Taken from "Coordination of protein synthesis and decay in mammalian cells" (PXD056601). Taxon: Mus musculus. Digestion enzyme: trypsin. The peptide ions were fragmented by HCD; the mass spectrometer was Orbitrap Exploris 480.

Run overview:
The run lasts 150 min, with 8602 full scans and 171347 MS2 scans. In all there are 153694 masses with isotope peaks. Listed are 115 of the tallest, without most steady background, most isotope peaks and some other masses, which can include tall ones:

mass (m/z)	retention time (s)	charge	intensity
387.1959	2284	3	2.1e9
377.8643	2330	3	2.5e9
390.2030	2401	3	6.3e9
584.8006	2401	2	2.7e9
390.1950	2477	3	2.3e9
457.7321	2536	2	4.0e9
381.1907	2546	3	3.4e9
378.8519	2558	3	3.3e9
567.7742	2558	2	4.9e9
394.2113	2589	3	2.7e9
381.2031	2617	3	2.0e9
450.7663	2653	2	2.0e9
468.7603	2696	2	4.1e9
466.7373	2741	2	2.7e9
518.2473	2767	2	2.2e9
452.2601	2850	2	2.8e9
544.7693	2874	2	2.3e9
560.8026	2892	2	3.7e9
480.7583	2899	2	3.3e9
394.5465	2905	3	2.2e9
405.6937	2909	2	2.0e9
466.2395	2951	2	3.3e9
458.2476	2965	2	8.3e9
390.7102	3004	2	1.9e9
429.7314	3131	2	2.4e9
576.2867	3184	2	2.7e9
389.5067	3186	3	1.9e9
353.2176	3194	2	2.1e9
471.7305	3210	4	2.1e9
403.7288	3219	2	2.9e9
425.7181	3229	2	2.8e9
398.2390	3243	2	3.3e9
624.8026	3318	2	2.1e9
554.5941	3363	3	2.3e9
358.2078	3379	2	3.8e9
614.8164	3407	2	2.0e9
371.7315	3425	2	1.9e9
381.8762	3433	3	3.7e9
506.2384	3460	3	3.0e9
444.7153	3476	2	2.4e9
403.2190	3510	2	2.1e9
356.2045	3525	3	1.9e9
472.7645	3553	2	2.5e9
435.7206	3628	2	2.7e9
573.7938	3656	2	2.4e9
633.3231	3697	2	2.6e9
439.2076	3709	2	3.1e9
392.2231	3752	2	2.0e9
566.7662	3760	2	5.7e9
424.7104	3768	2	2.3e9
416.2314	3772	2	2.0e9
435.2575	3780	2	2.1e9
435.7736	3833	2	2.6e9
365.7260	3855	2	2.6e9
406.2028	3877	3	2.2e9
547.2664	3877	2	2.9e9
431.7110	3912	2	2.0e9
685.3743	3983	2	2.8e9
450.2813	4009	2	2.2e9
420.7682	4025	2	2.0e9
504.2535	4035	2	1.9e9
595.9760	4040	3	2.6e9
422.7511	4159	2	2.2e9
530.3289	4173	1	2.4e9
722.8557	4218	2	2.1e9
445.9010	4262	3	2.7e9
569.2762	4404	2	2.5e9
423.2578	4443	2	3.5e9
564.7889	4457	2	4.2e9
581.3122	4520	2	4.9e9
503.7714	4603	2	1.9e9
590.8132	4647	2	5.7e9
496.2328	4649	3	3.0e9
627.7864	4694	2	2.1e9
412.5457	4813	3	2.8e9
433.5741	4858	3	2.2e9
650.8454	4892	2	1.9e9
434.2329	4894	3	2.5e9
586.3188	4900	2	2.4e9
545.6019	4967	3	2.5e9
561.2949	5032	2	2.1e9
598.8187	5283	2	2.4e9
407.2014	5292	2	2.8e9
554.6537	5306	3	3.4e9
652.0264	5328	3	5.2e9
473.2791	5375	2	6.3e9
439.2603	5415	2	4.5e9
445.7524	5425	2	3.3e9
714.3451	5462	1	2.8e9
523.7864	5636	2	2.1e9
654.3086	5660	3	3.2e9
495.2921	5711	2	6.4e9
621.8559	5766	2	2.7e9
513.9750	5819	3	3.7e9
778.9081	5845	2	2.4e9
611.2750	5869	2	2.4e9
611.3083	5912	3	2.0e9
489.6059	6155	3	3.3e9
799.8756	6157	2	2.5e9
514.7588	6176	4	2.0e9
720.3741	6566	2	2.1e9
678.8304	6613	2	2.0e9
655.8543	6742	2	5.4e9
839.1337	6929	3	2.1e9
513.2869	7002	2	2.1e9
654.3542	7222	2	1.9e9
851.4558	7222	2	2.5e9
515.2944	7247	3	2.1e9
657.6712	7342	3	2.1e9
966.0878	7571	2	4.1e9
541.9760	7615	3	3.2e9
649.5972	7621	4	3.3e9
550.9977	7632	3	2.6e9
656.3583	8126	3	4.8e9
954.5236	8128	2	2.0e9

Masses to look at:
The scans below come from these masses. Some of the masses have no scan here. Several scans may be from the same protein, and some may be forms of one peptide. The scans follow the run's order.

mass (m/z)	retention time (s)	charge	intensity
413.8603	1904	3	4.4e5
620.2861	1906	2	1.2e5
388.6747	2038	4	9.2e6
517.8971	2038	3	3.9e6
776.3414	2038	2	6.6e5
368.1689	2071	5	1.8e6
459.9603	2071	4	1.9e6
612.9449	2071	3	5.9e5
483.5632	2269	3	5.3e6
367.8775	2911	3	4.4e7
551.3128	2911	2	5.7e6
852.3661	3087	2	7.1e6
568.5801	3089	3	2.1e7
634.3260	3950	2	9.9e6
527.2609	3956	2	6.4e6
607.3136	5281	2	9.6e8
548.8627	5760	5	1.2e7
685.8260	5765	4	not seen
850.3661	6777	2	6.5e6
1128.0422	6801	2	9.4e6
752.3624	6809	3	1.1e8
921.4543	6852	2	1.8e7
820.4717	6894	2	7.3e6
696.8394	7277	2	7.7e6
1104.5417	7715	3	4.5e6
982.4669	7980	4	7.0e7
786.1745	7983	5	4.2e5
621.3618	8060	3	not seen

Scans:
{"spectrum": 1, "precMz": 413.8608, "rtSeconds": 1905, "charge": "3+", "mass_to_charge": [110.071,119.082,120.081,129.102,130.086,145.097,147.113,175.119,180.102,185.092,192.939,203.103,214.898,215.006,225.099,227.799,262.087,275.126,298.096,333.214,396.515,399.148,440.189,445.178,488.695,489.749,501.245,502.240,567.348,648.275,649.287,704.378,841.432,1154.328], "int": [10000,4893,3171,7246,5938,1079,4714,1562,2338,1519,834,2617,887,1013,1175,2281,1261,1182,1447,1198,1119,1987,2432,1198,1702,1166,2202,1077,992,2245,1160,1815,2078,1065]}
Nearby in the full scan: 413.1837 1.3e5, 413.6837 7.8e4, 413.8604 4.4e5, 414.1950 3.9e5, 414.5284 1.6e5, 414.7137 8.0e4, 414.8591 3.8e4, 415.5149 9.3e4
Hits:
1. TC(cam)HHFSHSVK (prob. 0.99)
From: Zinc finger BED domain-containing protein 6 (Zbed6, D2EAC2)
Assigned peaks: 110.07 [imm H] | 120.08 [imm F] | 129.10 [y1-H2O] | 130.09 [y1-NH3] | 147.11 [y1] | 225.10 [int SH] | 262.09 [b2] | 275.13 [int HH] | 298.10 [int C(cam)H] | 333.21 [y3] | 399.15 [b3] | 445.18 [b7-H2O 2+] | 488.70 [b8-H2O 2+] | 489.75 [y8 2+] | 704.38 [y6] | 841.43 [y7]

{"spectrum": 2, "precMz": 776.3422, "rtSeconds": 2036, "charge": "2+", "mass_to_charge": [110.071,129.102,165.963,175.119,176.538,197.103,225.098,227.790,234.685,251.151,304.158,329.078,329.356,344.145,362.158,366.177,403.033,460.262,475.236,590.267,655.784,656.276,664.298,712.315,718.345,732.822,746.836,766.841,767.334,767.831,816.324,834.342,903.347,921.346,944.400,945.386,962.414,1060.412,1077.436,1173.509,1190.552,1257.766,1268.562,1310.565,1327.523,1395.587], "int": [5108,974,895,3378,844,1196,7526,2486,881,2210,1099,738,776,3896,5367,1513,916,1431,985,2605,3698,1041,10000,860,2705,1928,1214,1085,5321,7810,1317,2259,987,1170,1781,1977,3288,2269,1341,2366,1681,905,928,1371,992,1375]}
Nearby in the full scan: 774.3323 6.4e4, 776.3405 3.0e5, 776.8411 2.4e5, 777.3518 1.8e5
Hits:
1. SHHLDEDEERER (prob. 0.99)
From: BTB/POZ domain-containing adapter for CUL3-mediated RhoA degradation protein 3 (Kctd10, Q922M3)
Assigned peaks: 110.07 [imm H] | 175.12 [y1] | 197.10 [a2] | 225.10 [b2] | 251.15 [int HL] | 304.16 [y2] | 344.15 [b3-H2O] | 362.16 [b3] | 366.18 [int HLD] | 460.26 [y3] | 475.24 [b4] | 590.27 [b5] | 655.78 [y10-NH3 2+] | 664.30 [y10 2+] | 718.35 [y5] | 732.82 [y11 2+] | 767.33 [prec-H2O 2+] | 767.83 [prec-NH3 2+] | 816.32 [b7-H2O] | 834.34 [b7] | 944.40 [y7-H2O] | 962.41 [y7] | 1060.41 [y8-NH3] | 1077.44 [y8] | 1173.51 [y9-NH3] | 1310.57 [y10-NH3]

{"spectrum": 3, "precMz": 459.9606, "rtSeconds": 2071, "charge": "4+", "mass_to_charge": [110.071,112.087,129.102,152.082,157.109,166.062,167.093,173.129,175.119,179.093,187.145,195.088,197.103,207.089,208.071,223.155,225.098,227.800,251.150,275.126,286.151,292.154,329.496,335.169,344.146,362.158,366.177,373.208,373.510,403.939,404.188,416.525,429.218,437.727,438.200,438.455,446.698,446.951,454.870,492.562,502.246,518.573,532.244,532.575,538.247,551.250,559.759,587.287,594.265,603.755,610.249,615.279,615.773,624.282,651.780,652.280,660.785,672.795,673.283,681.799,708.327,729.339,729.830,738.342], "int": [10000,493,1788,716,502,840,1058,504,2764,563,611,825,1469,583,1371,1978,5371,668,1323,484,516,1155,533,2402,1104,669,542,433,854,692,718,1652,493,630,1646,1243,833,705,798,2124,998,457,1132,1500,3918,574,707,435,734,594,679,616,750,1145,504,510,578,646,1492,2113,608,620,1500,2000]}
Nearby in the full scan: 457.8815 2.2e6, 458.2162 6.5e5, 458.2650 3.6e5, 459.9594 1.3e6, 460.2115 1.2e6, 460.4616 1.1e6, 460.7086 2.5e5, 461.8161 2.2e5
Relative to scan 2, this peptide measures about 285.14 Da heavier. Shared peaks include scan 2's b2, b3 and y1.
Hits:
1. SHHLDEDEERERER (prob. 0.99)
From: BTB/POZ domain-containing adapter for CUL3-mediated RhoA degradation protein 3 (Kctd10, Q922M3)
Assigned peaks: 110.07 [imm H] | 112.09 [imm R-NH3] | 157.11 [y1-H2O] | 175.12 [y1] | 197.10 [y4 3+] | 207.09 [b2-H2O] | 223.16 [int HL-CO] | 225.10 [b2] | 251.15 [int HL] | 275.13 [int HH] | 286.15 [y2-H2O] | 292.15 [y6 3+] | 335.17 [y7 3+] | 344.15 [b3-H2O] | 362.16 [b3] | 366.18 [int HLD] | 373.21 [y5 2+] | 373.51 [y8 3+] | 403.94 [y12 4+] | 404.19 [y12 4+ isotope] | 416.53 [y9 3+] | 429.22 [y6-NH3 2+] | 437.73 [y6 2+] | 438.20 [y13 4+] | 454.87 [y10 3+] | 492.56 [y11 3+] | 502.25 [y7 2+] | 538.25 [y12 3+] | 551.25 [y8-NH3 2+] | 559.76 [y8 2+] | 615.28 [y9-H2O 2+] | 615.77 [y9-NH3 2+] | 624.28 [y9 2+] | 672.80 [y10-H2O 2+] | 673.28 [y10-NH3 2+] | 681.80 [y10 2+] | 729.34 [y11-H2O 2+] | 729.83 [y11-NH3 2+] | 738.34 [y11 2+]

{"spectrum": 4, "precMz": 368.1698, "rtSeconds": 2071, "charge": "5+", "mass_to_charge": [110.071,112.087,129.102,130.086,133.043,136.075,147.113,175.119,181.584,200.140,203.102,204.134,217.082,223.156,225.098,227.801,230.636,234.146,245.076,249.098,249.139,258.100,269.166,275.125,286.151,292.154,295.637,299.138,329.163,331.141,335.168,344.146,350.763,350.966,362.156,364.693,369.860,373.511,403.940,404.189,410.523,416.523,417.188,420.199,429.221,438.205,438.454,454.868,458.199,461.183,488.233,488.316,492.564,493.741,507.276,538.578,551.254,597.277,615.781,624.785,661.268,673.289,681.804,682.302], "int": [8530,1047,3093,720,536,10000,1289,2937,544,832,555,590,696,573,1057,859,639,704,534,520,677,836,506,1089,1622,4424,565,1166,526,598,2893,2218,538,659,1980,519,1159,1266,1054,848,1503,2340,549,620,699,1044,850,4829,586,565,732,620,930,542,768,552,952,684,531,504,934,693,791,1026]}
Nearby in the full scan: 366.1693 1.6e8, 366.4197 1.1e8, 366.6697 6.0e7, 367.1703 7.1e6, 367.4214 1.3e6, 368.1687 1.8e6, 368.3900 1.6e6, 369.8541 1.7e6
The same neutral mass as scan 3, at another charge and at about the same time. Recurring here: scan 3's y1, y6 3+, y7 3+, y8 3+, y9 3+, y10 2+, y10 3+ and y11 3+.
Hits:
1. SHHLDEDEERERER (prob. 0.99)
From: BTB/POZ domain-containing adapter for CUL3-mediated RhoA degradation protein 3 (Kctd10, Q922M3)
Assigned peaks: 110.07 [imm H] | 112.09 [imm R-NH3] | 175.12 [y1] | 181.58 [b3 2+] | 217.08 [int DE-CO] | 225.10 [b2] | 230.64 [y3 2+] | 245.08 [int DE] | 249.14 [y5 3+] | 275.13 [int HH] | 286.15 [y2-H2O] | 292.15 [y6 3+] | 295.64 [b5 2+] | 335.17 [y7 3+] | 344.15 [b3-H2O] | 350.76 [y13 5+] | 350.97 [y13 5+ isotope] | 362.16 [b3] | 364.69 [y5-NH3 2+] | 373.51 [y8 3+] | 416.52 [y9 3+] | 429.22 [y6-NH3 2+] | 454.87 [y10 3+] | 492.56 [y11 3+] | 493.74 [y7-NH3 2+] | 551.25 [y8-NH3 2+] | 673.29 [y10-NH3 2+] | 681.80 [y10 2+] | 682.30 [y10 2+ isotope]

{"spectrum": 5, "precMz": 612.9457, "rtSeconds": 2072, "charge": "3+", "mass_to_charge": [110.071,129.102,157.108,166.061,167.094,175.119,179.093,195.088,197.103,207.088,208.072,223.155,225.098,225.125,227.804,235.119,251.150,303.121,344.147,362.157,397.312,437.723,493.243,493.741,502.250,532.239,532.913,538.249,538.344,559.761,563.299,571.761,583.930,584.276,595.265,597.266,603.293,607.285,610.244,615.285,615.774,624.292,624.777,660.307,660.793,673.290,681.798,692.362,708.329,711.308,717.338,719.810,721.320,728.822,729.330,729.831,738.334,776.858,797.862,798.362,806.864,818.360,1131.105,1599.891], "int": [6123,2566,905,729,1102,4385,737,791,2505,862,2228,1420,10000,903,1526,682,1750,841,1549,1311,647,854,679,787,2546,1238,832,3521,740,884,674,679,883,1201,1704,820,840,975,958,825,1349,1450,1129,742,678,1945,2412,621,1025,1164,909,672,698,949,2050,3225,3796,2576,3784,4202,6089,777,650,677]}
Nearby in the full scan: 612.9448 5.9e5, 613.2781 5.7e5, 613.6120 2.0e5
Same neutral mass as scan 3, in a different charge state and at about the same time. Shared peaks include that scan's y1, y6 2+, y7 2+, y8 2+, y9 2+, y10 2+, y11 2+ and y12 3+.
Hits:
1. SHHLDEDEERERER (prob. 0.99)
From: BTB/POZ domain-containing adapter for CUL3-mediated RhoA degradation protein 3 (Kctd10, Q922M3)
Assigned peaks: 110.07 [imm H] | 157.11 [y1-H2O] | 175.12 [y1] | 197.10 [a2] | 207.09 [b2-H2O] | 223.16 [int HL-CO] | 225.10 [b2] | 251.15 [int HL] | 344.15 [b3-H2O] | 362.16 [b3] | 437.72 [y6 2+] | 493.24 [y7-H2O 2+] | 493.74 [y7-NH3 2+] | 502.25 [y7 2+] | 538.25 [y12 3+] | 559.76 [y8 2+] | 583.93 [y13 3+] | 615.29 [y9-H2O 2+] | 615.77 [y9-NH3 2+] | 624.29 [y9 2+] | 624.78 [b10 2+] | 673.29 [y10-NH3 2+] | 681.80 [y10 2+] | 729.33 [y11-H2O 2+] | 729.83 [y11-NH3 2+] | 738.33 [y11 2+] | 797.86 [y12-H2O 2+] | 798.36 [y12-NH3 2+] | 806.86 [y12 2+]

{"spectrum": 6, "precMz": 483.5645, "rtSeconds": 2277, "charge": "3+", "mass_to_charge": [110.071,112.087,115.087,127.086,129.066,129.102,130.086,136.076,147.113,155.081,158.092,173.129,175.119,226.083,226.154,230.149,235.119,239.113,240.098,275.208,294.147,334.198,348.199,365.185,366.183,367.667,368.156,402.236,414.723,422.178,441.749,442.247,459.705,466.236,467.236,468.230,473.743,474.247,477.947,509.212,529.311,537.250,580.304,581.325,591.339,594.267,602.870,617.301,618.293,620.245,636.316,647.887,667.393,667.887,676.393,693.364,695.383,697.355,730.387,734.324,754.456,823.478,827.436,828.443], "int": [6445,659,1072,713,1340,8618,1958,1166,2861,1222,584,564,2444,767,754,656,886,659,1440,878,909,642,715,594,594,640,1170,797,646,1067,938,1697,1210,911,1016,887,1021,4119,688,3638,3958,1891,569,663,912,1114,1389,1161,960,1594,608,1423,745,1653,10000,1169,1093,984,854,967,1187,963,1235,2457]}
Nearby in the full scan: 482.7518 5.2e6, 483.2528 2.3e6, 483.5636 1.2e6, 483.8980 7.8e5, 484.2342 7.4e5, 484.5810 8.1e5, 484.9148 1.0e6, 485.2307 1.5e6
Hits:
1. ENIKTEPQSSC(cam)R (prob. 0.90)
From: Putative E3 ubiquitin-protein ligase UBR7 (Ubr7, Q8BU04)
Assigned peaks: 112.09 [imm R-NH3] | 158.09 [y1-NH3] | 175.12 [y1] | 226.08 [b2-H2O] | 367.67 [y6 2+] | 422.18 [y3] | 509.21 [y4] | 620.25 [y5-NH3] | 697.36 [b6-H2O] | 734.32 [y6]

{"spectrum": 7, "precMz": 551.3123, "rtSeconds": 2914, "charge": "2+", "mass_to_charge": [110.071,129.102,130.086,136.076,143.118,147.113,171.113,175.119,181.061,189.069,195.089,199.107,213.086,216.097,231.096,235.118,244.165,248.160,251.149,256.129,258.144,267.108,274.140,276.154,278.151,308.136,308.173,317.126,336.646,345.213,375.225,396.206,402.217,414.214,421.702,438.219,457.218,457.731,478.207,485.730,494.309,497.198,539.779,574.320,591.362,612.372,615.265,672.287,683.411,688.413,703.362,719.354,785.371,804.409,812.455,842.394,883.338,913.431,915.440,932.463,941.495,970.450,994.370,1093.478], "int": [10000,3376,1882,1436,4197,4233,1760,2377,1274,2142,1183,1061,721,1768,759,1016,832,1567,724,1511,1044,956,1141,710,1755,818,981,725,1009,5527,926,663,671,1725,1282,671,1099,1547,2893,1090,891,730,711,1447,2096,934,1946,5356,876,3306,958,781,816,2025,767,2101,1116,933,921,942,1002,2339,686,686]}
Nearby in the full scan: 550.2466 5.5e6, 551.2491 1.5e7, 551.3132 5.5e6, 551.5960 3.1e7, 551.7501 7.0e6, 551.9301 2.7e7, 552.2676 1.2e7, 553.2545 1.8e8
Hits:
1. YLHPPPHLK (prob. 0.99)
From: Muscleblind-like protein 1 (Mbnl1, Q9JKP5) (or a close relative)
Assigned peaks: 110.07 [imm H] | 129.10 [y1-H2O] | 130.09 [y1-NH3] | 136.08 [imm Y] | 147.11 [y1] | 396.21 [b3-H2O] | 414.21 [b3] | 494.31 [y4] | 591.36 [y5] | 688.41 [y6]
Likely interfering peptide: MGAGLGHGMDR, charge 2, m/z 551.25; its peaks: 175.12 [y1] | 189.07 [b2] | 317.13 [b4] | 478.21 [y4] | 615.27 [y5] | 672.29 [y6] | 785.37 [y7] | 842.39 [y8] | 913.43 [y9] | 970.45 [y10]

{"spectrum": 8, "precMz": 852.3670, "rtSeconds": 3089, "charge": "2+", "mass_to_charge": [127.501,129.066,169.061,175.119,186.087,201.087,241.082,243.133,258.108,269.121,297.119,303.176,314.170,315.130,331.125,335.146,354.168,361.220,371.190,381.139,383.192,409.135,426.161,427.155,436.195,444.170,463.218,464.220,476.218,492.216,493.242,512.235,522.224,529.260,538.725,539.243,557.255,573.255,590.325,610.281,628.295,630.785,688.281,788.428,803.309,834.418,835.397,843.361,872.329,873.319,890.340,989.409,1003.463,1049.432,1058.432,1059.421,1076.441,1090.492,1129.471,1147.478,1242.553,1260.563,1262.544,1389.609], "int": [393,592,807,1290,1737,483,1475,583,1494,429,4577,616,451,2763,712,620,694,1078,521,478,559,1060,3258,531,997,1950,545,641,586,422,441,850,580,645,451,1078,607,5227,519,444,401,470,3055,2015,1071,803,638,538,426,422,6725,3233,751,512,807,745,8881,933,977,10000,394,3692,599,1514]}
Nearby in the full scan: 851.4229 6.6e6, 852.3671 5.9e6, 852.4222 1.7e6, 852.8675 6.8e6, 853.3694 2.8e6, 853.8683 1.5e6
Hits:
1. EGQELASVSDDHTC(cam)R (prob. 0.99)
From: Nucleoporin Nup37 (Nup37, Q9CWU9)
Assigned peaks: 169.06 [b2-H2O] | 175.12 [y1] | 186.09 [int GQ] | 243.13 [int EL] | 258.11 [int QE] | 297.12 [b3-H2O] | 314.17 [int ELA] | 315.13 [b3] | 335.15 [y2] | 371.19 [int QEL] | 426.16 [b4-H2O] | 436.20 [y3] | 444.17 [b4] | 529.26 [a5] | 538.73 [y9 2+] | 539.24 [b5-H2O] | 557.26 [b5] | 573.26 [y4] | 610.28 [b6-H2O] | 628.30 [b6] | 630.79 [y11 2+] | 688.28 [y5] | 803.31 [y6] | 843.36 [prec-H2O 2+] | 872.33 [y7-H2O] | 873.32 [y7-NH3] | 890.34 [y7] | 989.41 [y8] | 1058.43 [y9-H2O] | 1059.42 [y9-NH3] | 1076.44 [y9] | 1129.47 [y10-H2O] | 1147.48 [y10] | 1242.55 [y11-H2O] | 1260.56 [y11] | 1389.61 [y12]

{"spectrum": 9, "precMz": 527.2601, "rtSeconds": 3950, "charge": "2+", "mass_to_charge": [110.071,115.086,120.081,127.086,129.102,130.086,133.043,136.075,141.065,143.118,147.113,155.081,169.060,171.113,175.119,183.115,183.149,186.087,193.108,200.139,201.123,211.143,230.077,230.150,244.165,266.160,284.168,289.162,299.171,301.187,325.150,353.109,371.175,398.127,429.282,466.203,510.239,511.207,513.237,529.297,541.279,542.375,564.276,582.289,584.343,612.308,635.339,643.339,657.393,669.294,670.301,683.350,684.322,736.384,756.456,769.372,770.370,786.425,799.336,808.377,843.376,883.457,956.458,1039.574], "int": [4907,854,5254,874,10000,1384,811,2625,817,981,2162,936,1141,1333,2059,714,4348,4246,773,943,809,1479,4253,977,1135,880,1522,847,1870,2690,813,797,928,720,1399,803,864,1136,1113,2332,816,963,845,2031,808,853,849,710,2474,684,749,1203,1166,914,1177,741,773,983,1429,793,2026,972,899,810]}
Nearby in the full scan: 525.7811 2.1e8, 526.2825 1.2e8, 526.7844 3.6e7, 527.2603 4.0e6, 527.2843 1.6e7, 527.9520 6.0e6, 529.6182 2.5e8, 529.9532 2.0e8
Hits:
1. PLC(cam)AVGGDHK (prob. 0.99)
From: Nucleoporin Nup37 (Nup37, Q9CWU9)
Assigned peaks: 110.07 [imm H] | 129.10 [y1-H2O] | 130.09 [y1-NH3] | 133.04 [imm C(cam)] | 147.11 [y1] | 183.15 [a2] | 211.14 [b2] | 230.08 [int GGD] | 266.16 [y2-H2O] | 284.17 [y2] | 371.18 [b3] | 513.24 [y5] | 541.28 [b5] | 612.31 [y6] | 683.35 [y7] | 843.38 [y8] | 956.46 [y9]

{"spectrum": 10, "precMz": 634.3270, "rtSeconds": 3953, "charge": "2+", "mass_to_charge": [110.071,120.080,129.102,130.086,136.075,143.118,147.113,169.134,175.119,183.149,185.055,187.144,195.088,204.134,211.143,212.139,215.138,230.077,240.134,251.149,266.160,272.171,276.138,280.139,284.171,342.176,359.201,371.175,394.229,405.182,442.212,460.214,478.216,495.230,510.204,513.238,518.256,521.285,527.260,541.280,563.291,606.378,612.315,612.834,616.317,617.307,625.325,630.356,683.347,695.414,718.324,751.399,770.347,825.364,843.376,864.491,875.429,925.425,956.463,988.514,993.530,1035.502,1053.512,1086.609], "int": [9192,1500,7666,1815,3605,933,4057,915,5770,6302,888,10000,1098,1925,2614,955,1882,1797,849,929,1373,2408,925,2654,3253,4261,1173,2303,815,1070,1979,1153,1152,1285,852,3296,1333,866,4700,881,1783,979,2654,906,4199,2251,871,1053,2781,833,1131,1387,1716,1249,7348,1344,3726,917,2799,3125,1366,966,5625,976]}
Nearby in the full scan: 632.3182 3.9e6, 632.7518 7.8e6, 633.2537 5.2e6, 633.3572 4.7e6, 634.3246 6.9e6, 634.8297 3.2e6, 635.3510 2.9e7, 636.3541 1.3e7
Relative to scan 9, this peptide measures about 214.13 Da heavier. Shared peaks include scan 9's y1, y2, y5, y7, y8 and y9.
Hits:
1. TLPLC(cam)AVGGDHK (prob. 0.99)
From: Nucleoporin Nup37 (Nup37, Q9CWU9)
Assigned peaks: 110.07 [imm H] | 129.10 [y1-H2O] | 130.09 [y1-NH3] | 147.11 [y1] | 183.15 [int LP-CO] | 187.14 [a2] | 211.14 [int LP] | 215.14 [b2] | 230.08 [int GGD] | 266.16 [y2-H2O] | 284.17 [y2] | 342.18 [y7 2+] | 371.18 [int PLC(cam)] | 442.21 [int PLC(cam)A] | 495.23 [y5-H2O] | 513.24 [y5] | 518.26 [y10-H2O 2+] | 527.26 [y10 2+] | 541.28 [int PLC(cam)AV] | 625.33 [prec-H2O 2+] | 683.35 [y7] | 825.36 [y8-H2O] | 843.38 [y8] | 956.46 [y9] | 1035.50 [y10-H2O] | 1053.51 [y10]

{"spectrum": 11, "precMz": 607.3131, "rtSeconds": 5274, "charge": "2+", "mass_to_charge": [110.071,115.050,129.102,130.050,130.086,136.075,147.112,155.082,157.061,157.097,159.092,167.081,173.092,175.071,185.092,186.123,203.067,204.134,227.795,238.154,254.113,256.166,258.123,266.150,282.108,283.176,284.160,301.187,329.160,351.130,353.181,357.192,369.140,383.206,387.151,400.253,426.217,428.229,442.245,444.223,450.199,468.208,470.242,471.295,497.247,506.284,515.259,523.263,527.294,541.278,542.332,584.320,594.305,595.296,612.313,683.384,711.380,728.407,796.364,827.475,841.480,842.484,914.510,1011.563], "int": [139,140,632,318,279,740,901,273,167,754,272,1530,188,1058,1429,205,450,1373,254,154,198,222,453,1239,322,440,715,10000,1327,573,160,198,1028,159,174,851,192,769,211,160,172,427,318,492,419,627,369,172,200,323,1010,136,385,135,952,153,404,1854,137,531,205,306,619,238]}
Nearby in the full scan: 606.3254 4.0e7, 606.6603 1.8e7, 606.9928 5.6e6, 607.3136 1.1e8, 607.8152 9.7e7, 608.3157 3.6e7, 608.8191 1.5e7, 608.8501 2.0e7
Hits:
1. DSPSVWAAVPGK (prob. 0.99)
From: Profilin-1 (Pfn1, P62962)
Assigned peaks: 129.10 [y1-H2O] | 130.09 [y1-NH3] | 147.11 [y1] | 155.08 [int PG] | 157.10 [int SP-CO] | 159.09 [imm W] | 167.08 [int SP-H2O] | 175.07 [a2] | 185.09 [int SP] | 186.12 [y2-H2O] | 203.07 [b2] | 204.13 [y2] | 258.12 [int WA] | 282.11 [b3-H2O] | 283.18 [y3-H2O] | 284.16 [y3-NH3] | 301.19 [y3] | 329.16 [int WAA] | 357.19 [int VWA] | 369.14 [b4-H2O] | 387.15 [b4] | 400.25 [y4] | 428.23 [int VWAA] | 444.22 [int SVWA] | 468.21 [b5-H2O] | 470.24 [int PSVW] | 471.30 [y5] | 506.28 [y10 2+] | 541.28 [int PSVWA] | 542.33 [y6] | 612.31 [int PSVWAA] | 711.38 [y7-NH3] | 728.41 [y7] | 796.36 [b8-H2O] | 827.48 [y8] | 914.51 [y9] | 1011.56 [y10]

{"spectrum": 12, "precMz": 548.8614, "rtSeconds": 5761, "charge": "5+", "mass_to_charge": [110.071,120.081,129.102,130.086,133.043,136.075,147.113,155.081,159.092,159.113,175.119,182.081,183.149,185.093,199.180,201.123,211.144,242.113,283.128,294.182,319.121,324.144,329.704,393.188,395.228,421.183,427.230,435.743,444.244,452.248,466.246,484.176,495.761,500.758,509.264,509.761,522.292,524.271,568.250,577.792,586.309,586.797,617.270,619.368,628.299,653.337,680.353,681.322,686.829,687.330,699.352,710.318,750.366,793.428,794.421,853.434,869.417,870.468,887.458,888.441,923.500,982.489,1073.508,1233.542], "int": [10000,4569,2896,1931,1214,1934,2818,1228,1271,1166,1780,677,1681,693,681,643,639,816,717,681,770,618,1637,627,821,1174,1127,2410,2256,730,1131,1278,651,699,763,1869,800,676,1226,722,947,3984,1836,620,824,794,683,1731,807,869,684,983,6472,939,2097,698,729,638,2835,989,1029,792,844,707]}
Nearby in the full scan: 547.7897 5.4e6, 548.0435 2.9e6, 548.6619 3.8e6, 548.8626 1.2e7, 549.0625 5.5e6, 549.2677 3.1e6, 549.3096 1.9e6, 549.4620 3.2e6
Hits:
1. QTAHFLLHSPGMSVC(cam)WHPEETFK picked at isotope +1 (prob. 0.90)
From: Nucleoporin Nup37 (Nup37, Q9CWU9)
Assigned peaks: 110.07 [imm H] | 120.08 [imm F] | 129.10 [y1-H2O] | 130.09 [y1-NH3] | 133.04 [imm C(cam)] | 147.11 [y1] | 155.08 [int PG] | 159.09 [imm W] | 185.09 [int SP] | 242.11 [int SPG] | 294.18 [y2] | 324.14 [int WH] | 395.23 [y3] | 421.18 [b4-NH3] | 466.25 [b8-NH3 2+] | 484.18 [int C(cam)WH] | 509.26 [b9-H2O 2+] | 509.76 [b9-NH3 2+] | 524.27 [y4] | 568.25 [b5-NH3] | 586.31 [b11-H2O 2+] | 586.80 [b11-NH3 2+] | 617.27 [y9 2+] | 680.35 [b6-H2O] | 681.32 [y17 3+] | 710.32 [y11 2+] | 750.37 [y6] | 793.43 [b7-H2O] | 794.42 [b7-NH3] | 869.42 [y7-H2O] | 1073.51 [y8] | 1233.54 [y9]

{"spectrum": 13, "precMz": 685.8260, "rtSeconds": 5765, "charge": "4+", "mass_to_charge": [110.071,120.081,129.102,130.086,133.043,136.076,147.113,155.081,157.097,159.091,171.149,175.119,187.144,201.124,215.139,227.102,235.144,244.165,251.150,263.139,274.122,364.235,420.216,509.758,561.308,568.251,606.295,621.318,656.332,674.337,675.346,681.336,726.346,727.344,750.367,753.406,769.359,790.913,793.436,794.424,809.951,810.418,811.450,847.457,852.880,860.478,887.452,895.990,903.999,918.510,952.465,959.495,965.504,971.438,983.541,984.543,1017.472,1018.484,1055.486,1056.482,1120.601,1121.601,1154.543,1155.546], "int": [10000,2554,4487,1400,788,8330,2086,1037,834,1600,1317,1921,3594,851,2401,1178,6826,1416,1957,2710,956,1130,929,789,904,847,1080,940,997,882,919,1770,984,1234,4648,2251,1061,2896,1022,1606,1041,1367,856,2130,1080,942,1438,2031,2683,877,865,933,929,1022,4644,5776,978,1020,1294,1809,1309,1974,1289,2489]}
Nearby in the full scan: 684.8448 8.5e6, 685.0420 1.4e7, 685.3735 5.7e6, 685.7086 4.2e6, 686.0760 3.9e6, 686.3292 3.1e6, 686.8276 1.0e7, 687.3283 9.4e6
Hits:
1. QTAHFLLHSPGMSVC(cam)WHPEETFK picked at isotope +1 (prob. 0.60)
2. none of these (prob. 0.40)
From: Nucleoporin Nup37 (Nup37, Q9CWU9), if the peptide is right
Assigned peaks: 110.07 [imm H] | 120.08 [imm F] | 129.10 [y1-H2O] | 130.09 [y1-NH3] | 133.04 [imm C(cam)] | 147.11 [y1] | 159.09 [imm W] | 364.24 [int LLH] | 509.76 [b9-NH3 2+] | 568.25 [b5-NH3] | 681.34 [b6-NH3] | 750.37 [y6] | 793.44 [b7-H2O] | 794.42 [b7-NH3] | 811.45 [b7] | 852.88 [y14 2+] | 1055.49 [y8-H2O] | 1056.48 [y8-NH3]

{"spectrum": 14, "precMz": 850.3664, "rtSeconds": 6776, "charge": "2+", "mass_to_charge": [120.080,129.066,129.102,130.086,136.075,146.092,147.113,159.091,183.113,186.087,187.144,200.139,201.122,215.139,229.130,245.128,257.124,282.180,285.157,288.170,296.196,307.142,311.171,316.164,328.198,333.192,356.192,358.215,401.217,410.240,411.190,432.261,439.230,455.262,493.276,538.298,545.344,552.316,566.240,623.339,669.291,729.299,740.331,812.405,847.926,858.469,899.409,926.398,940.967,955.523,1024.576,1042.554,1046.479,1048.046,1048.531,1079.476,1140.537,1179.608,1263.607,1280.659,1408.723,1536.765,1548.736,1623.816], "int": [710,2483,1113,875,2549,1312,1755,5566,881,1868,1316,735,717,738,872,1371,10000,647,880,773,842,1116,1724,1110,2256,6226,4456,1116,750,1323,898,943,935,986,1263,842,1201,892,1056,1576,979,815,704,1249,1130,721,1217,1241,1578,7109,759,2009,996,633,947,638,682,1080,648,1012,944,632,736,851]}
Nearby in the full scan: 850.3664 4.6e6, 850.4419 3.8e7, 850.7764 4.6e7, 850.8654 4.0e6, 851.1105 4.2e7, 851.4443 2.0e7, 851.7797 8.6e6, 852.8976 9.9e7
Hits:
1. YNDNFFGLYC(cam)VC(cam)K (prob. 0.90)
From: Putative E3 ubiquitin-protein ligase UBR7 (Ubr7, Q8BU04)
Assigned peaks: 120.08 [imm F] | 129.10 [y1-H2O] | 130.09 [y1-NH3] | 136.08 [imm Y] | 147.11 [y1] | 307.14 [y2] | 566.24 [y4] | 729.30 [y5] | 899.41 [y7] | 1046.48 [y8]
Likely interfering peptide: AGQVVTIWASGAGATHSPPTDLVWK, charge 3, m/z 850.44; its peaks: 129.07 [b2] | 257.12 [b3] | 333.19 [y2] | 356.19 [b4] | 432.26 [y3] | 455.26 [b5] | 545.34 [y4] | 858.47 [y7] | 955.52 [y8] | 1042.55 [y9] | 1179.61 [y10] | 1280.66 [y11] | 1408.72 [y13] | 1623.82 [y16]

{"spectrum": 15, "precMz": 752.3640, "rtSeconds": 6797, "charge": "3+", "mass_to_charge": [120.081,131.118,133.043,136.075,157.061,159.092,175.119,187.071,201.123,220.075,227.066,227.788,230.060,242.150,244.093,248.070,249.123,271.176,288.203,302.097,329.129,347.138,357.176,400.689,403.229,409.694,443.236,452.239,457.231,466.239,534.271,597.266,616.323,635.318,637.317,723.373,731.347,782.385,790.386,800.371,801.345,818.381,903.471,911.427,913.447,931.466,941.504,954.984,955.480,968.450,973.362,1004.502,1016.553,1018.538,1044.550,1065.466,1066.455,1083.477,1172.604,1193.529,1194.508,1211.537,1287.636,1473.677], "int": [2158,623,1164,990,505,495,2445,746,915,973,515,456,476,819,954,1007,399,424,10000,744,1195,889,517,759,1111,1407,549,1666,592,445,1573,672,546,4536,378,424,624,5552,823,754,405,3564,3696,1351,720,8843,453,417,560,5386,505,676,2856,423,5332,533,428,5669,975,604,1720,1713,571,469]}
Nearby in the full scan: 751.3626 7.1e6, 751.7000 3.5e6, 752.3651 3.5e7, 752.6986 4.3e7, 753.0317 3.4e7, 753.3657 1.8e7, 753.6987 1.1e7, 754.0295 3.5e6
Hits:
1. C(cam)SVIRDSLLQDGEFTMDLR (prob. 0.99)
From: Profilin-1 (Pfn1, P62962)
Assigned peaks: 120.08 [imm F] | 133.04 [a1] | 175.12 [y1] | 187.07 [int GE] | 201.12 [int SL] | 220.08 [a2] | 230.06 [b2-H2O] | 242.15 [int LQ] | 244.09 [int QD] | 248.07 [b2] | 249.12 [int FT] | 271.18 [y2-NH3] | 288.20 [y2] | 302.10 [int DGE] | 329.13 [b3-H2O] | 347.14 [b3] | 357.18 [b6-H2O 2+] | 400.69 [b7-H2O 2+] | 403.23 [y3] | 409.69 [b7 2+] | 457.23 [b8-H2O 2+] | 466.24 [b8 2+] | 534.27 [y4] | 597.27 [y10-H2O 2+] | 616.32 [b5] | 635.32 [y5] | 731.35 [b6] | 782.39 [y6] | 790.39 [a7] | 800.37 [b7-H2O] | 818.38 [b7] | 903.47 [a8] | 911.43 [y7] | 913.45 [b8-H2O] | 931.47 [b8] | 954.98 [y16 2+] | 955.48 [y16 2+ isotope] | 968.45 [y8] | 1004.50 [y17 2+] | 1016.55 [a9] | 1044.55 [b9] | 1065.47 [y9-H2O] | 1066.46 [y9-NH3] | 1083.48 [y9] | 1172.60 [b10] | 1193.53 [y10-H2O] | 1194.51 [y10-NH3] | 1211.54 [y10] | 1287.64 [b11]

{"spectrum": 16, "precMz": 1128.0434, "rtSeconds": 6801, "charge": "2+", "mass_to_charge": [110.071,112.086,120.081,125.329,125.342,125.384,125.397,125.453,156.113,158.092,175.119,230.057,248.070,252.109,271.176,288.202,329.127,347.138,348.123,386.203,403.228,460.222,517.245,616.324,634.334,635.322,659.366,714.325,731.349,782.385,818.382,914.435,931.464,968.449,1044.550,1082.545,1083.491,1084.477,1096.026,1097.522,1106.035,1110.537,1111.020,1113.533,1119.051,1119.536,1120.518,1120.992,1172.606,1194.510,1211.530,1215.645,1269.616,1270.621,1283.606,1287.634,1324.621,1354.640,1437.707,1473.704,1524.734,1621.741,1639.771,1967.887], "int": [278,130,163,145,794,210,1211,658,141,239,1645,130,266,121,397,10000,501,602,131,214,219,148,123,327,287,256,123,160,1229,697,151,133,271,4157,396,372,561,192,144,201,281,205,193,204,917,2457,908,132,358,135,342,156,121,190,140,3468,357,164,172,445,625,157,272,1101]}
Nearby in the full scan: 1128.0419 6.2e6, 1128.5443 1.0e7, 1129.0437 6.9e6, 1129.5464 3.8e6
The same neutral mass as scan 15, in a different charge state and at about the same time. The peaks in common include scan 15's b11, y1, y2, y3, y5, y6, y8 and y10.
Hits:
1. C(cam)SVIRDSLLQDGEFTMDLR (prob. 0.99)
From: Profilin-1 (Pfn1, P62962)
Assigned peaks: 112.09 [imm R-NH3] | 120.08 [imm F] | 158.09 [y1-NH3] | 175.12 [y1] | 230.06 [b2-H2O] | 248.07 [b2] | 271.18 [y2-NH3] | 288.20 [y2] | 329.13 [b3-H2O] | 347.14 [b3] | 348.12 [int TMD] | 386.20 [y3-NH3] | 403.23 [y3] | 460.22 [b4] | 517.25 [y4-NH3] | 616.32 [b5] | 635.32 [y5] | 714.33 [b6-NH3] | 731.35 [b6] | 782.39 [y6] | 818.38 [b7] | 914.44 [b8-NH3] | 931.46 [b8] | 968.45 [y8] | 1044.55 [b9] | 1119.54 [prec-NH3 2+] | 1172.61 [b10] | 1194.51 [y10-NH3] | 1211.53 [y10] | 1269.62 [b11-H2O] | 1287.63 [b11] | 1324.62 [y11] | 1437.71 [y12] | 1473.70 [b13] | 1524.73 [y13] | 1621.74 [y14-H2O] | 1639.77 [y14] | 1967.89 [b17]

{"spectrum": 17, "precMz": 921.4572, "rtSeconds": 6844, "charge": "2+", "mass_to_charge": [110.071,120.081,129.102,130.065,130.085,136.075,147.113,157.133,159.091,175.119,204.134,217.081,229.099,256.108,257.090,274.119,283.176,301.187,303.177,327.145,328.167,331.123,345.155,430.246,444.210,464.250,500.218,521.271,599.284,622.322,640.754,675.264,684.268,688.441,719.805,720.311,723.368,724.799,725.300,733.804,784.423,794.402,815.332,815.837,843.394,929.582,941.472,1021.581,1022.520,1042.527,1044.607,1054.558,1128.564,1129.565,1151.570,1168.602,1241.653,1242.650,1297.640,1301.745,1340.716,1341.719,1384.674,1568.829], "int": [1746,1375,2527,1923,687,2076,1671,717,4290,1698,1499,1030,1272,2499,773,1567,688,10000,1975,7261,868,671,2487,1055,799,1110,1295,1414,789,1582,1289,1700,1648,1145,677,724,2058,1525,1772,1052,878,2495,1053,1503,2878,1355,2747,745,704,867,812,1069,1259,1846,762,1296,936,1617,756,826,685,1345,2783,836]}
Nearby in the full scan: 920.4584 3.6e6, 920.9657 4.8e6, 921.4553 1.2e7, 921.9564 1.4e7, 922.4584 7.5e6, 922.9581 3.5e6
Hits:
1. WSAISENLFATTGYPGK (prob. 0.99)
From: Nucleoporin Nup37 (Nup37, Q9CWU9)
Assigned peaks: 120.08 [imm F] | 129.10 [y1-H2O] | 130.09 [y1-NH3] | 136.08 [imm Y] | 147.11 [y1] | 159.09 [imm W] | 204.13 [y2] | 217.08 [int SE] | 256.11 [b2-H2O] | 274.12 [b2] | 283.18 [y3-H2O] | 301.19 [y3] | 327.15 [b3-H2O] | 331.12 [int SEN] | 345.16 [b3] | 444.21 [int ISEN] | 464.25 [y4] | 521.27 [y5] | 622.32 [y6] | 723.37 [y7] | 794.40 [y8] | 941.47 [y9] | 1054.56 [y10] | 1151.57 [y11-NH3] | 1168.60 [y11] | 1297.64 [y12] | 1384.67 [y13]

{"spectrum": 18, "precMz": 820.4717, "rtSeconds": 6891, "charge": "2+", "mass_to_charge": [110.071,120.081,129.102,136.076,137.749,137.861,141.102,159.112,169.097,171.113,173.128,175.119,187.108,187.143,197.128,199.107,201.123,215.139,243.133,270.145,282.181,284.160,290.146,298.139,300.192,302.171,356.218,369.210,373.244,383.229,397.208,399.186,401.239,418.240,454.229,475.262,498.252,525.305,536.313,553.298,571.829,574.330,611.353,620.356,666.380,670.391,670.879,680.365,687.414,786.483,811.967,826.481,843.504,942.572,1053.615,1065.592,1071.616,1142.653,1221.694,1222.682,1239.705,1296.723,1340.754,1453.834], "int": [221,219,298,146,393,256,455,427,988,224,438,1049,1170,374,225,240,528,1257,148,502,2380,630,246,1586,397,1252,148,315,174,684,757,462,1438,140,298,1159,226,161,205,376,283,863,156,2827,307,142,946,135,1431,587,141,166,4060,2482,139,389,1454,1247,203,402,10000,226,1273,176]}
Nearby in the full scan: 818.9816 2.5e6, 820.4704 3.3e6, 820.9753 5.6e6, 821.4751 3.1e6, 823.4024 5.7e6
Hits:
1. VSITPAEVGVLVGKDR (prob. 0.99)
From: Profilin-1 (Pfn1, P62962)
Assigned peaks: 159.11 [a2] | 169.10 [b2-H2O] | 171.11 [int TP-CO] | 173.13 [int SI-CO] | 175.12 [y1] | 187.11 [b2] | 187.14 [int IT-CO] | 197.13 [int IT-H2O] | 199.11 [int TP] | 201.12 [int SI] | 215.14 [int IT] | 270.15 [int TPA] | 282.18 [b3-H2O] | 284.16 [int SIT-H2O] | 290.15 [y2] | 298.14 [int PAE] | 300.19 [b3] | 302.17 [int SIT] | 373.24 [a4] | 383.23 [b4-H2O] | 397.21 [int PAEV] | 399.19 [int TPAE] | 401.24 [b4] | 418.24 [y3] | 454.23 [int PAEVG] | 475.26 [y4] | 536.31 [y10 2+] | 553.30 [int PAEVGV] | 571.83 [y11 2+] | 574.33 [y5] | 611.35 [y12-H2O 2+] | 620.36 [y12 2+] | 670.39 [y6-NH3] | 670.88 [y13 2+] | 680.37 [b7-H2O] | 687.41 [y6] | 786.48 [y7] | 826.48 [y8-NH3] | 843.50 [y8] | 942.57 [y9] | 1071.62 [y10] | 1142.65 [y11] | 1221.69 [y12-H2O] | 1239.71 [y12] | 1340.75 [y13] | 1453.83 [y14]

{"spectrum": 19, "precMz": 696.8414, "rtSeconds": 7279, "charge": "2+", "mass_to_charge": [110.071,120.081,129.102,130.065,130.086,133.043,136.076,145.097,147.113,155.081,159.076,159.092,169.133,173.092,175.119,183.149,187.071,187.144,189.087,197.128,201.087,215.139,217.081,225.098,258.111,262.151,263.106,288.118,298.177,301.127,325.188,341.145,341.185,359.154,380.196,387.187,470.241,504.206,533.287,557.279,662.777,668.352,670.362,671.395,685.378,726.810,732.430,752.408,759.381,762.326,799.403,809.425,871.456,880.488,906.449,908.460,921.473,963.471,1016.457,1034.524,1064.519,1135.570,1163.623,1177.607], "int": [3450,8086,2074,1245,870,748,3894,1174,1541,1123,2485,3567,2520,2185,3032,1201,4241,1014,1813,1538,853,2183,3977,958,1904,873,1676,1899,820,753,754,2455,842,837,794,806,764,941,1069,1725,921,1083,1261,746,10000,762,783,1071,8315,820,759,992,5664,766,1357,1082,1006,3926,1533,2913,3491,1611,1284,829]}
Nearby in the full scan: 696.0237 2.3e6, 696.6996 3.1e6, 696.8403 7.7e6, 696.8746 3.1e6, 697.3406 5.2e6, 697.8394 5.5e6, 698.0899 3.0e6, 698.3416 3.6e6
Hits:
1. DAATYWPLNWR (prob. 0.90)
From: Putative E3 ubiquitin-protein ligase UBR7 (Ubr7, Q8BU04)
Assigned peaks: 136.08 [imm Y] | 159.08 [a2] | 159.09 [imm W] | 175.12 [y1] | 187.07 [b2] | 258.11 [b3] | 325.19 [int PLN] | 341.15 [b4-H2O] | 359.15 [b4] | 504.21 [b5-H2O] | 668.35 [y5-NH3] | 685.38 [y5] | 871.46 [y6] | 1034.52 [y7] | 1135.57 [y8]

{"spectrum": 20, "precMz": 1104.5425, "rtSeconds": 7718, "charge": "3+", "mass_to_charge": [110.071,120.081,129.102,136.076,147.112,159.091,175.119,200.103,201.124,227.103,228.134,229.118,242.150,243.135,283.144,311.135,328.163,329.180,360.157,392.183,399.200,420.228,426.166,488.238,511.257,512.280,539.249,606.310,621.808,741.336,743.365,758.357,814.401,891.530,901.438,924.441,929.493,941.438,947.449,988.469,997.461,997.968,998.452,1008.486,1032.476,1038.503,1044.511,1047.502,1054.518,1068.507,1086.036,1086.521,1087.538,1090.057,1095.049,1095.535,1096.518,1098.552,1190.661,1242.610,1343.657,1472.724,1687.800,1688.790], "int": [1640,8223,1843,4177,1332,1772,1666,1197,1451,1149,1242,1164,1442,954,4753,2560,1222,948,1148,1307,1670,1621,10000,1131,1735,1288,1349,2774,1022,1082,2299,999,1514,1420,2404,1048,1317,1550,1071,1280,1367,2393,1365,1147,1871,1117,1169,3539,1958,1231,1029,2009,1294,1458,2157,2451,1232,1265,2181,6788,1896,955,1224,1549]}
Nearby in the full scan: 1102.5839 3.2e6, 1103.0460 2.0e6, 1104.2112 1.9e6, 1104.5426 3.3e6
Hits:
1. FYDLMAQQAILSLQSEQTPLMSAHWC(cam)LK picked at isotope +2 (prob. 0.98)
From: Nucleoporin Nup37 (Nup37, Q9CWU9)
Assigned peaks: 110.07 [imm H] | 120.08 [imm F] | 129.10 [y1-H2O] | 136.08 [imm Y] | 147.11 [y1] | 159.09 [imm W] | 200.10 [int AQ] | 201.12 [int LS] | 229.12 [int DL] | 242.15 [int LQ] | 283.14 [a2] | 311.14 [b2] | 328.16 [int AQQ] | 329.18 [int SLQ] | 360.16 [int DLM] | 392.18 [int YDL] | 399.20 [int AQQA] | 420.23 [y3] | 426.17 [b3] | 511.26 [a4] | 539.25 [b4] | 606.31 [y4] | 621.81 [y10 2+] | 741.34 [b6] | 743.37 [y5] | 814.40 [y6] | 901.44 [y7] | 1008.49 [y17 2+] | 1032.48 [y8] | 1242.61 [y10] | 1343.66 [y11] | 1687.80 [y14] | 1688.79 [y14 isotope]

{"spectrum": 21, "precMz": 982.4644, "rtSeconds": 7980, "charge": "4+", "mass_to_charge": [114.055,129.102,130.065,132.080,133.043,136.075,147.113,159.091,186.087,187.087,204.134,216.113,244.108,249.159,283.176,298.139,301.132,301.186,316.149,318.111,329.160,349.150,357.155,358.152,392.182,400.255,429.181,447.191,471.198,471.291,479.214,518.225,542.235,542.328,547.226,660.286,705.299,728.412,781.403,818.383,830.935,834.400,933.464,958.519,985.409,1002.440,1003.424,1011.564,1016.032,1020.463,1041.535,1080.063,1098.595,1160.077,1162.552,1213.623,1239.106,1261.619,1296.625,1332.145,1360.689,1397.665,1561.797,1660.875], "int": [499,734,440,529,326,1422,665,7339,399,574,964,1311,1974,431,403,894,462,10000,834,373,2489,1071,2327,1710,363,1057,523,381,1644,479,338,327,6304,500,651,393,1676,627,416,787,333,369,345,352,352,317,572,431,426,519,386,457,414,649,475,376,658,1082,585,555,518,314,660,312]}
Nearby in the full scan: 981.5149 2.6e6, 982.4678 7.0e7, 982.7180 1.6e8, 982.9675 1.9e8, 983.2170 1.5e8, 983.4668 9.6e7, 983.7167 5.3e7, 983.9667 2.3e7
Against scan 11, this peptide measures about 2713.22 Da heavier. Recurring here: scan 11's y1, y2, y3, y4, y5, y6, y7 and y10.
Hits:
1. (ac)-AGWNAYIDSLMADGTC(cam)QDAAIVGYKDSPSVWAAVPGK (prob. 0.99)
From: Profilin-1 (Pfn1, P62962)
Assigned peaks: 114.06 [b1] | 129.10 [y1-H2O] | 133.04 [imm C(cam)] | 136.08 [imm Y] | 147.11 [y1] | 159.09 [imm W] | 186.09 [int NA] | 204.13 [y2] | 216.11 [int GW-CO] | 244.11 [int GW] | 283.18 [y3-H2O] | 298.14 [int IDS-H2O] | 301.19 [y3] | 316.15 [int IDS] | 318.11 [int MAD] | 329.16 [a3] | 349.15 [int NAY] | 357.16 [b3] | 358.15 [int GWN] | 392.18 [int YID] | 400.26 [y4] | 447.19 [int DSLM] | 471.20 [b4] | 471.29 [y5] | 479.21 [int YIDS] | 542.24 [b5] | 542.33 [y6] | 705.30 [b6] | 728.41 [y7] | 781.40 [y15 2+] | 818.38 [b7] | 830.94 [y16 2+] | 958.52 [y19 2+] | 1002.44 [b9-H2O] | 1003.42 [b9-NH3] | 1011.56 [y10] | 1016.03 [y20 2+] | 1080.06 [y21 2+] | 1098.60 [y11] | 1160.08 [y22 2+] | 1213.62 [y12] | 1239.11 [y24 2+] | 1296.63 [y25 2+] | 1332.15 [y26 2+] | 1397.67 [y27 2+] | 1561.80 [y15] | 1660.88 [y16]

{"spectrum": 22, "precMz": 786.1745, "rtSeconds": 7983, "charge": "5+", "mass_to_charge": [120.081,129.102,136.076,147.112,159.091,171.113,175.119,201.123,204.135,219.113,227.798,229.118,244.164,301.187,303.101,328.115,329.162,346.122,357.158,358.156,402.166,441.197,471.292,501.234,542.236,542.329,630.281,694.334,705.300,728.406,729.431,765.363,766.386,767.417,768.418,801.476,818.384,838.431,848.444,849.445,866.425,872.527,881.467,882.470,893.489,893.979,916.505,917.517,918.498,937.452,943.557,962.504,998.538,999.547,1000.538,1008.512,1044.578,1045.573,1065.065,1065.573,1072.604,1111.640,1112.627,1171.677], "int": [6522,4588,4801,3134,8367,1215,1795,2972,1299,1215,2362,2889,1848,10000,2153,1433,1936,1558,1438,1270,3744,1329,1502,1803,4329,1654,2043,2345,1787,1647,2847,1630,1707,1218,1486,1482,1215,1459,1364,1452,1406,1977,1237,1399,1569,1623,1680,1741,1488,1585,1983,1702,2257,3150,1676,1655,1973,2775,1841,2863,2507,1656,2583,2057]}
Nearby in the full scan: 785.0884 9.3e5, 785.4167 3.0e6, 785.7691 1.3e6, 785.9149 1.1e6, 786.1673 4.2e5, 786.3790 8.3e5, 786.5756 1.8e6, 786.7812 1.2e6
The same neutral mass as scan 21, in a different charge state and at about the same time. Shared peaks include that scan's b6, b7, y1, y2, y3, y5, y6 and y7.
Hits:
1. (ac)-AGWNAYIDSLMADGTC(cam)QDAAIVGYKDSPSVWAAVPGK (prob. 0.90)
From: Profilin-1 (Pfn1, P62962)
Assigned peaks: 129.10 [y1-H2O] | 136.08 [imm Y] | 147.11 [y1] | 159.09 [imm W] | 204.14 [y2] | 301.19 [y3] | 329.16 [a3] | 357.16 [b3] | 471.29 [y5] | 542.24 [b5] | 542.33 [y6] | 705.30 [b6] | 728.41 [y7] | 818.38 [b7]

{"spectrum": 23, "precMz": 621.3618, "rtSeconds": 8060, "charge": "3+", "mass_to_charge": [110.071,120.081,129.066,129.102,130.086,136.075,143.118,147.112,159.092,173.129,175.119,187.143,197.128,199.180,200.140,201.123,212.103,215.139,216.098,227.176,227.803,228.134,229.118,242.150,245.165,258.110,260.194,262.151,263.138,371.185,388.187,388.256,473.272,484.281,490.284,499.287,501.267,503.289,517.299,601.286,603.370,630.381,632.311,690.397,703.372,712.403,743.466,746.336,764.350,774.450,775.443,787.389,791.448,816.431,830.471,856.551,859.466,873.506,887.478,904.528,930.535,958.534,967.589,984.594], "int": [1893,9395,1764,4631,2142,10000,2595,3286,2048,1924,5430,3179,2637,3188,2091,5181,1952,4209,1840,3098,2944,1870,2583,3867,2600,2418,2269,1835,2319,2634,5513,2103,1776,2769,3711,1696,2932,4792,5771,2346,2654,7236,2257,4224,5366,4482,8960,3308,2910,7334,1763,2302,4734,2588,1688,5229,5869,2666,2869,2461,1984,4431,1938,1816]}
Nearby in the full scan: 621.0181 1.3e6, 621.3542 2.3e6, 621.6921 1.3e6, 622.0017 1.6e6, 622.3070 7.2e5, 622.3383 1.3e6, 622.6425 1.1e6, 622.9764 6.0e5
Hits:
1. VLDRLDFVLTSLMALR (prob. 0.90)
From: Regulator of microtubule dynamics protein 3 (Rmdn3, Q3UJU9)
Assigned peaks: 120.08 [imm F] | 175.12 [y1] | 484.28 [b4] | 490.28 [y4] | 603.37 [y5] | 690.40 [y6] | 712.40 [b6] | 791.45 [y7] | 859.47 [b7] | 904.53 [y8] | 930.54 [a8] | 958.53 [b8]
Likely interfering peptide: LTEADAYLQILIEQLK, charge 3, m/z 621.02; its peaks: 147.11 [y1] | 215.14 [b2] | 260.19 [y2] | 388.26 [y3] | 517.30 [y4] | 601.29 [b6] | 630.38 [y5] | 743.47 [y6] | 764.35 [b7] | 856.55 [y7]

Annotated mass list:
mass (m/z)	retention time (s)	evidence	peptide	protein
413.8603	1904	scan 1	TC(cam)HHFSHSVK	Zbed6
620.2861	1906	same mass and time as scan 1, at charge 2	TC(cam)HHFSHSVK	Zbed6
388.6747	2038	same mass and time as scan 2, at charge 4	SHHLDEDEERER	Kctd10
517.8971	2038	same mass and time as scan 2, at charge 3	SHHLDEDEERER	Kctd10
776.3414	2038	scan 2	SHHLDEDEERER	Kctd10
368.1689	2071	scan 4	SHHLDEDEERERER	Kctd10
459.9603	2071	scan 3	SHHLDEDEERERER	Kctd10
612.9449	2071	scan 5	SHHLDEDEERERER	Kctd10
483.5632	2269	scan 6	ENIKTEPQSSC(cam)R	Ubr7
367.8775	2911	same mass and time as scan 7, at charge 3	YLHPPPHLK	Mbnl1 (or a close relative)
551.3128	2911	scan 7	YLHPPPHLK	Mbnl1 (or a close relative)
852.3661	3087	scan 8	EGQELASVSDDHTC(cam)R	Nup37
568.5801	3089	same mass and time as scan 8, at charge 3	EGQELASVSDDHTC(cam)R	Nup37
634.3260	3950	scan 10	TLPLC(cam)AVGGDHK	Nup37
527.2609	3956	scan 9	PLC(cam)AVGGDHK	Nup37
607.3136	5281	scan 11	DSPSVWAAVPGK	Pfn1
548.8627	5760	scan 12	QTAHFLLHSPGMSVC(cam)WHPEETFK picked at isotope +1	Nup37
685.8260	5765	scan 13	QTAHFLLHSPGMSVC(cam)WHPEETFK picked at isotope +1 (uncertain)	Nup37, if the peptide is right
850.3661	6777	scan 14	YNDNFFGLYC(cam)VC(cam)K	Ubr7
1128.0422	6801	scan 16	C(cam)SVIRDSLLQDGEFTMDLR	Pfn1
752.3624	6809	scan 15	C(cam)SVIRDSLLQDGEFTMDLR	Pfn1
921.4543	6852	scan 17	WSAISENLFATTGYPGK	Nup37
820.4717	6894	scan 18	VSITPAEVGVLVGKDR	Pfn1
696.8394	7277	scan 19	DAATYWPLNWR	Ubr7
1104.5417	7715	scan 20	FYDLMAQQAILSLQSEQTPLMSAHWC(cam)LK picked at isotope +2	Nup37
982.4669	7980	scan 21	(ac)-AGWNAYIDSLMADGTC(cam)QDAAIVGYKDSPSVWAAVPGK	Pfn1
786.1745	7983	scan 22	(ac)-AGWNAYIDSLMADGTC(cam)QDAAIVGYKDSPSVWAAVPGK	Pfn1
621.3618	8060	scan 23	VLDRLDFVLTSLMALR	Rmdn3

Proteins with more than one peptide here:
- Scans 2, 3, 4 and 5: 2 peptides of BTB/POZ domain-containing adapter for CUL3-mediated RhoA degradation protein 3 (Kctd10, Q922M3). These scans cover residues 282-295 of its 315 residues.
- Scans 6, 14 and 19: 3 peptides of Putative E3 ubiquitin-protein ligase UBR7 (Ubr7, Q8BU04). These scans cover residues 126-138, 276-287 and 300-310 of its 425 residues.
- Scans 8, 9, 10, 12, 17 and 20: 6 peptides of Nucleoporin Nup37 (Nup37, Q9CWU9). These scans cover residues 136-150, 158-180, 192-219, 259-275 and 307-318 of its 326 residues. Scan 13 may belong here too.
- Scans 11, 15, 16, 18, 21 and 22: 4 peptides of Profilin-1 (Pfn1, P62962). These scans cover residues 2-38, 41-56 and 71-89 of its 140 residues.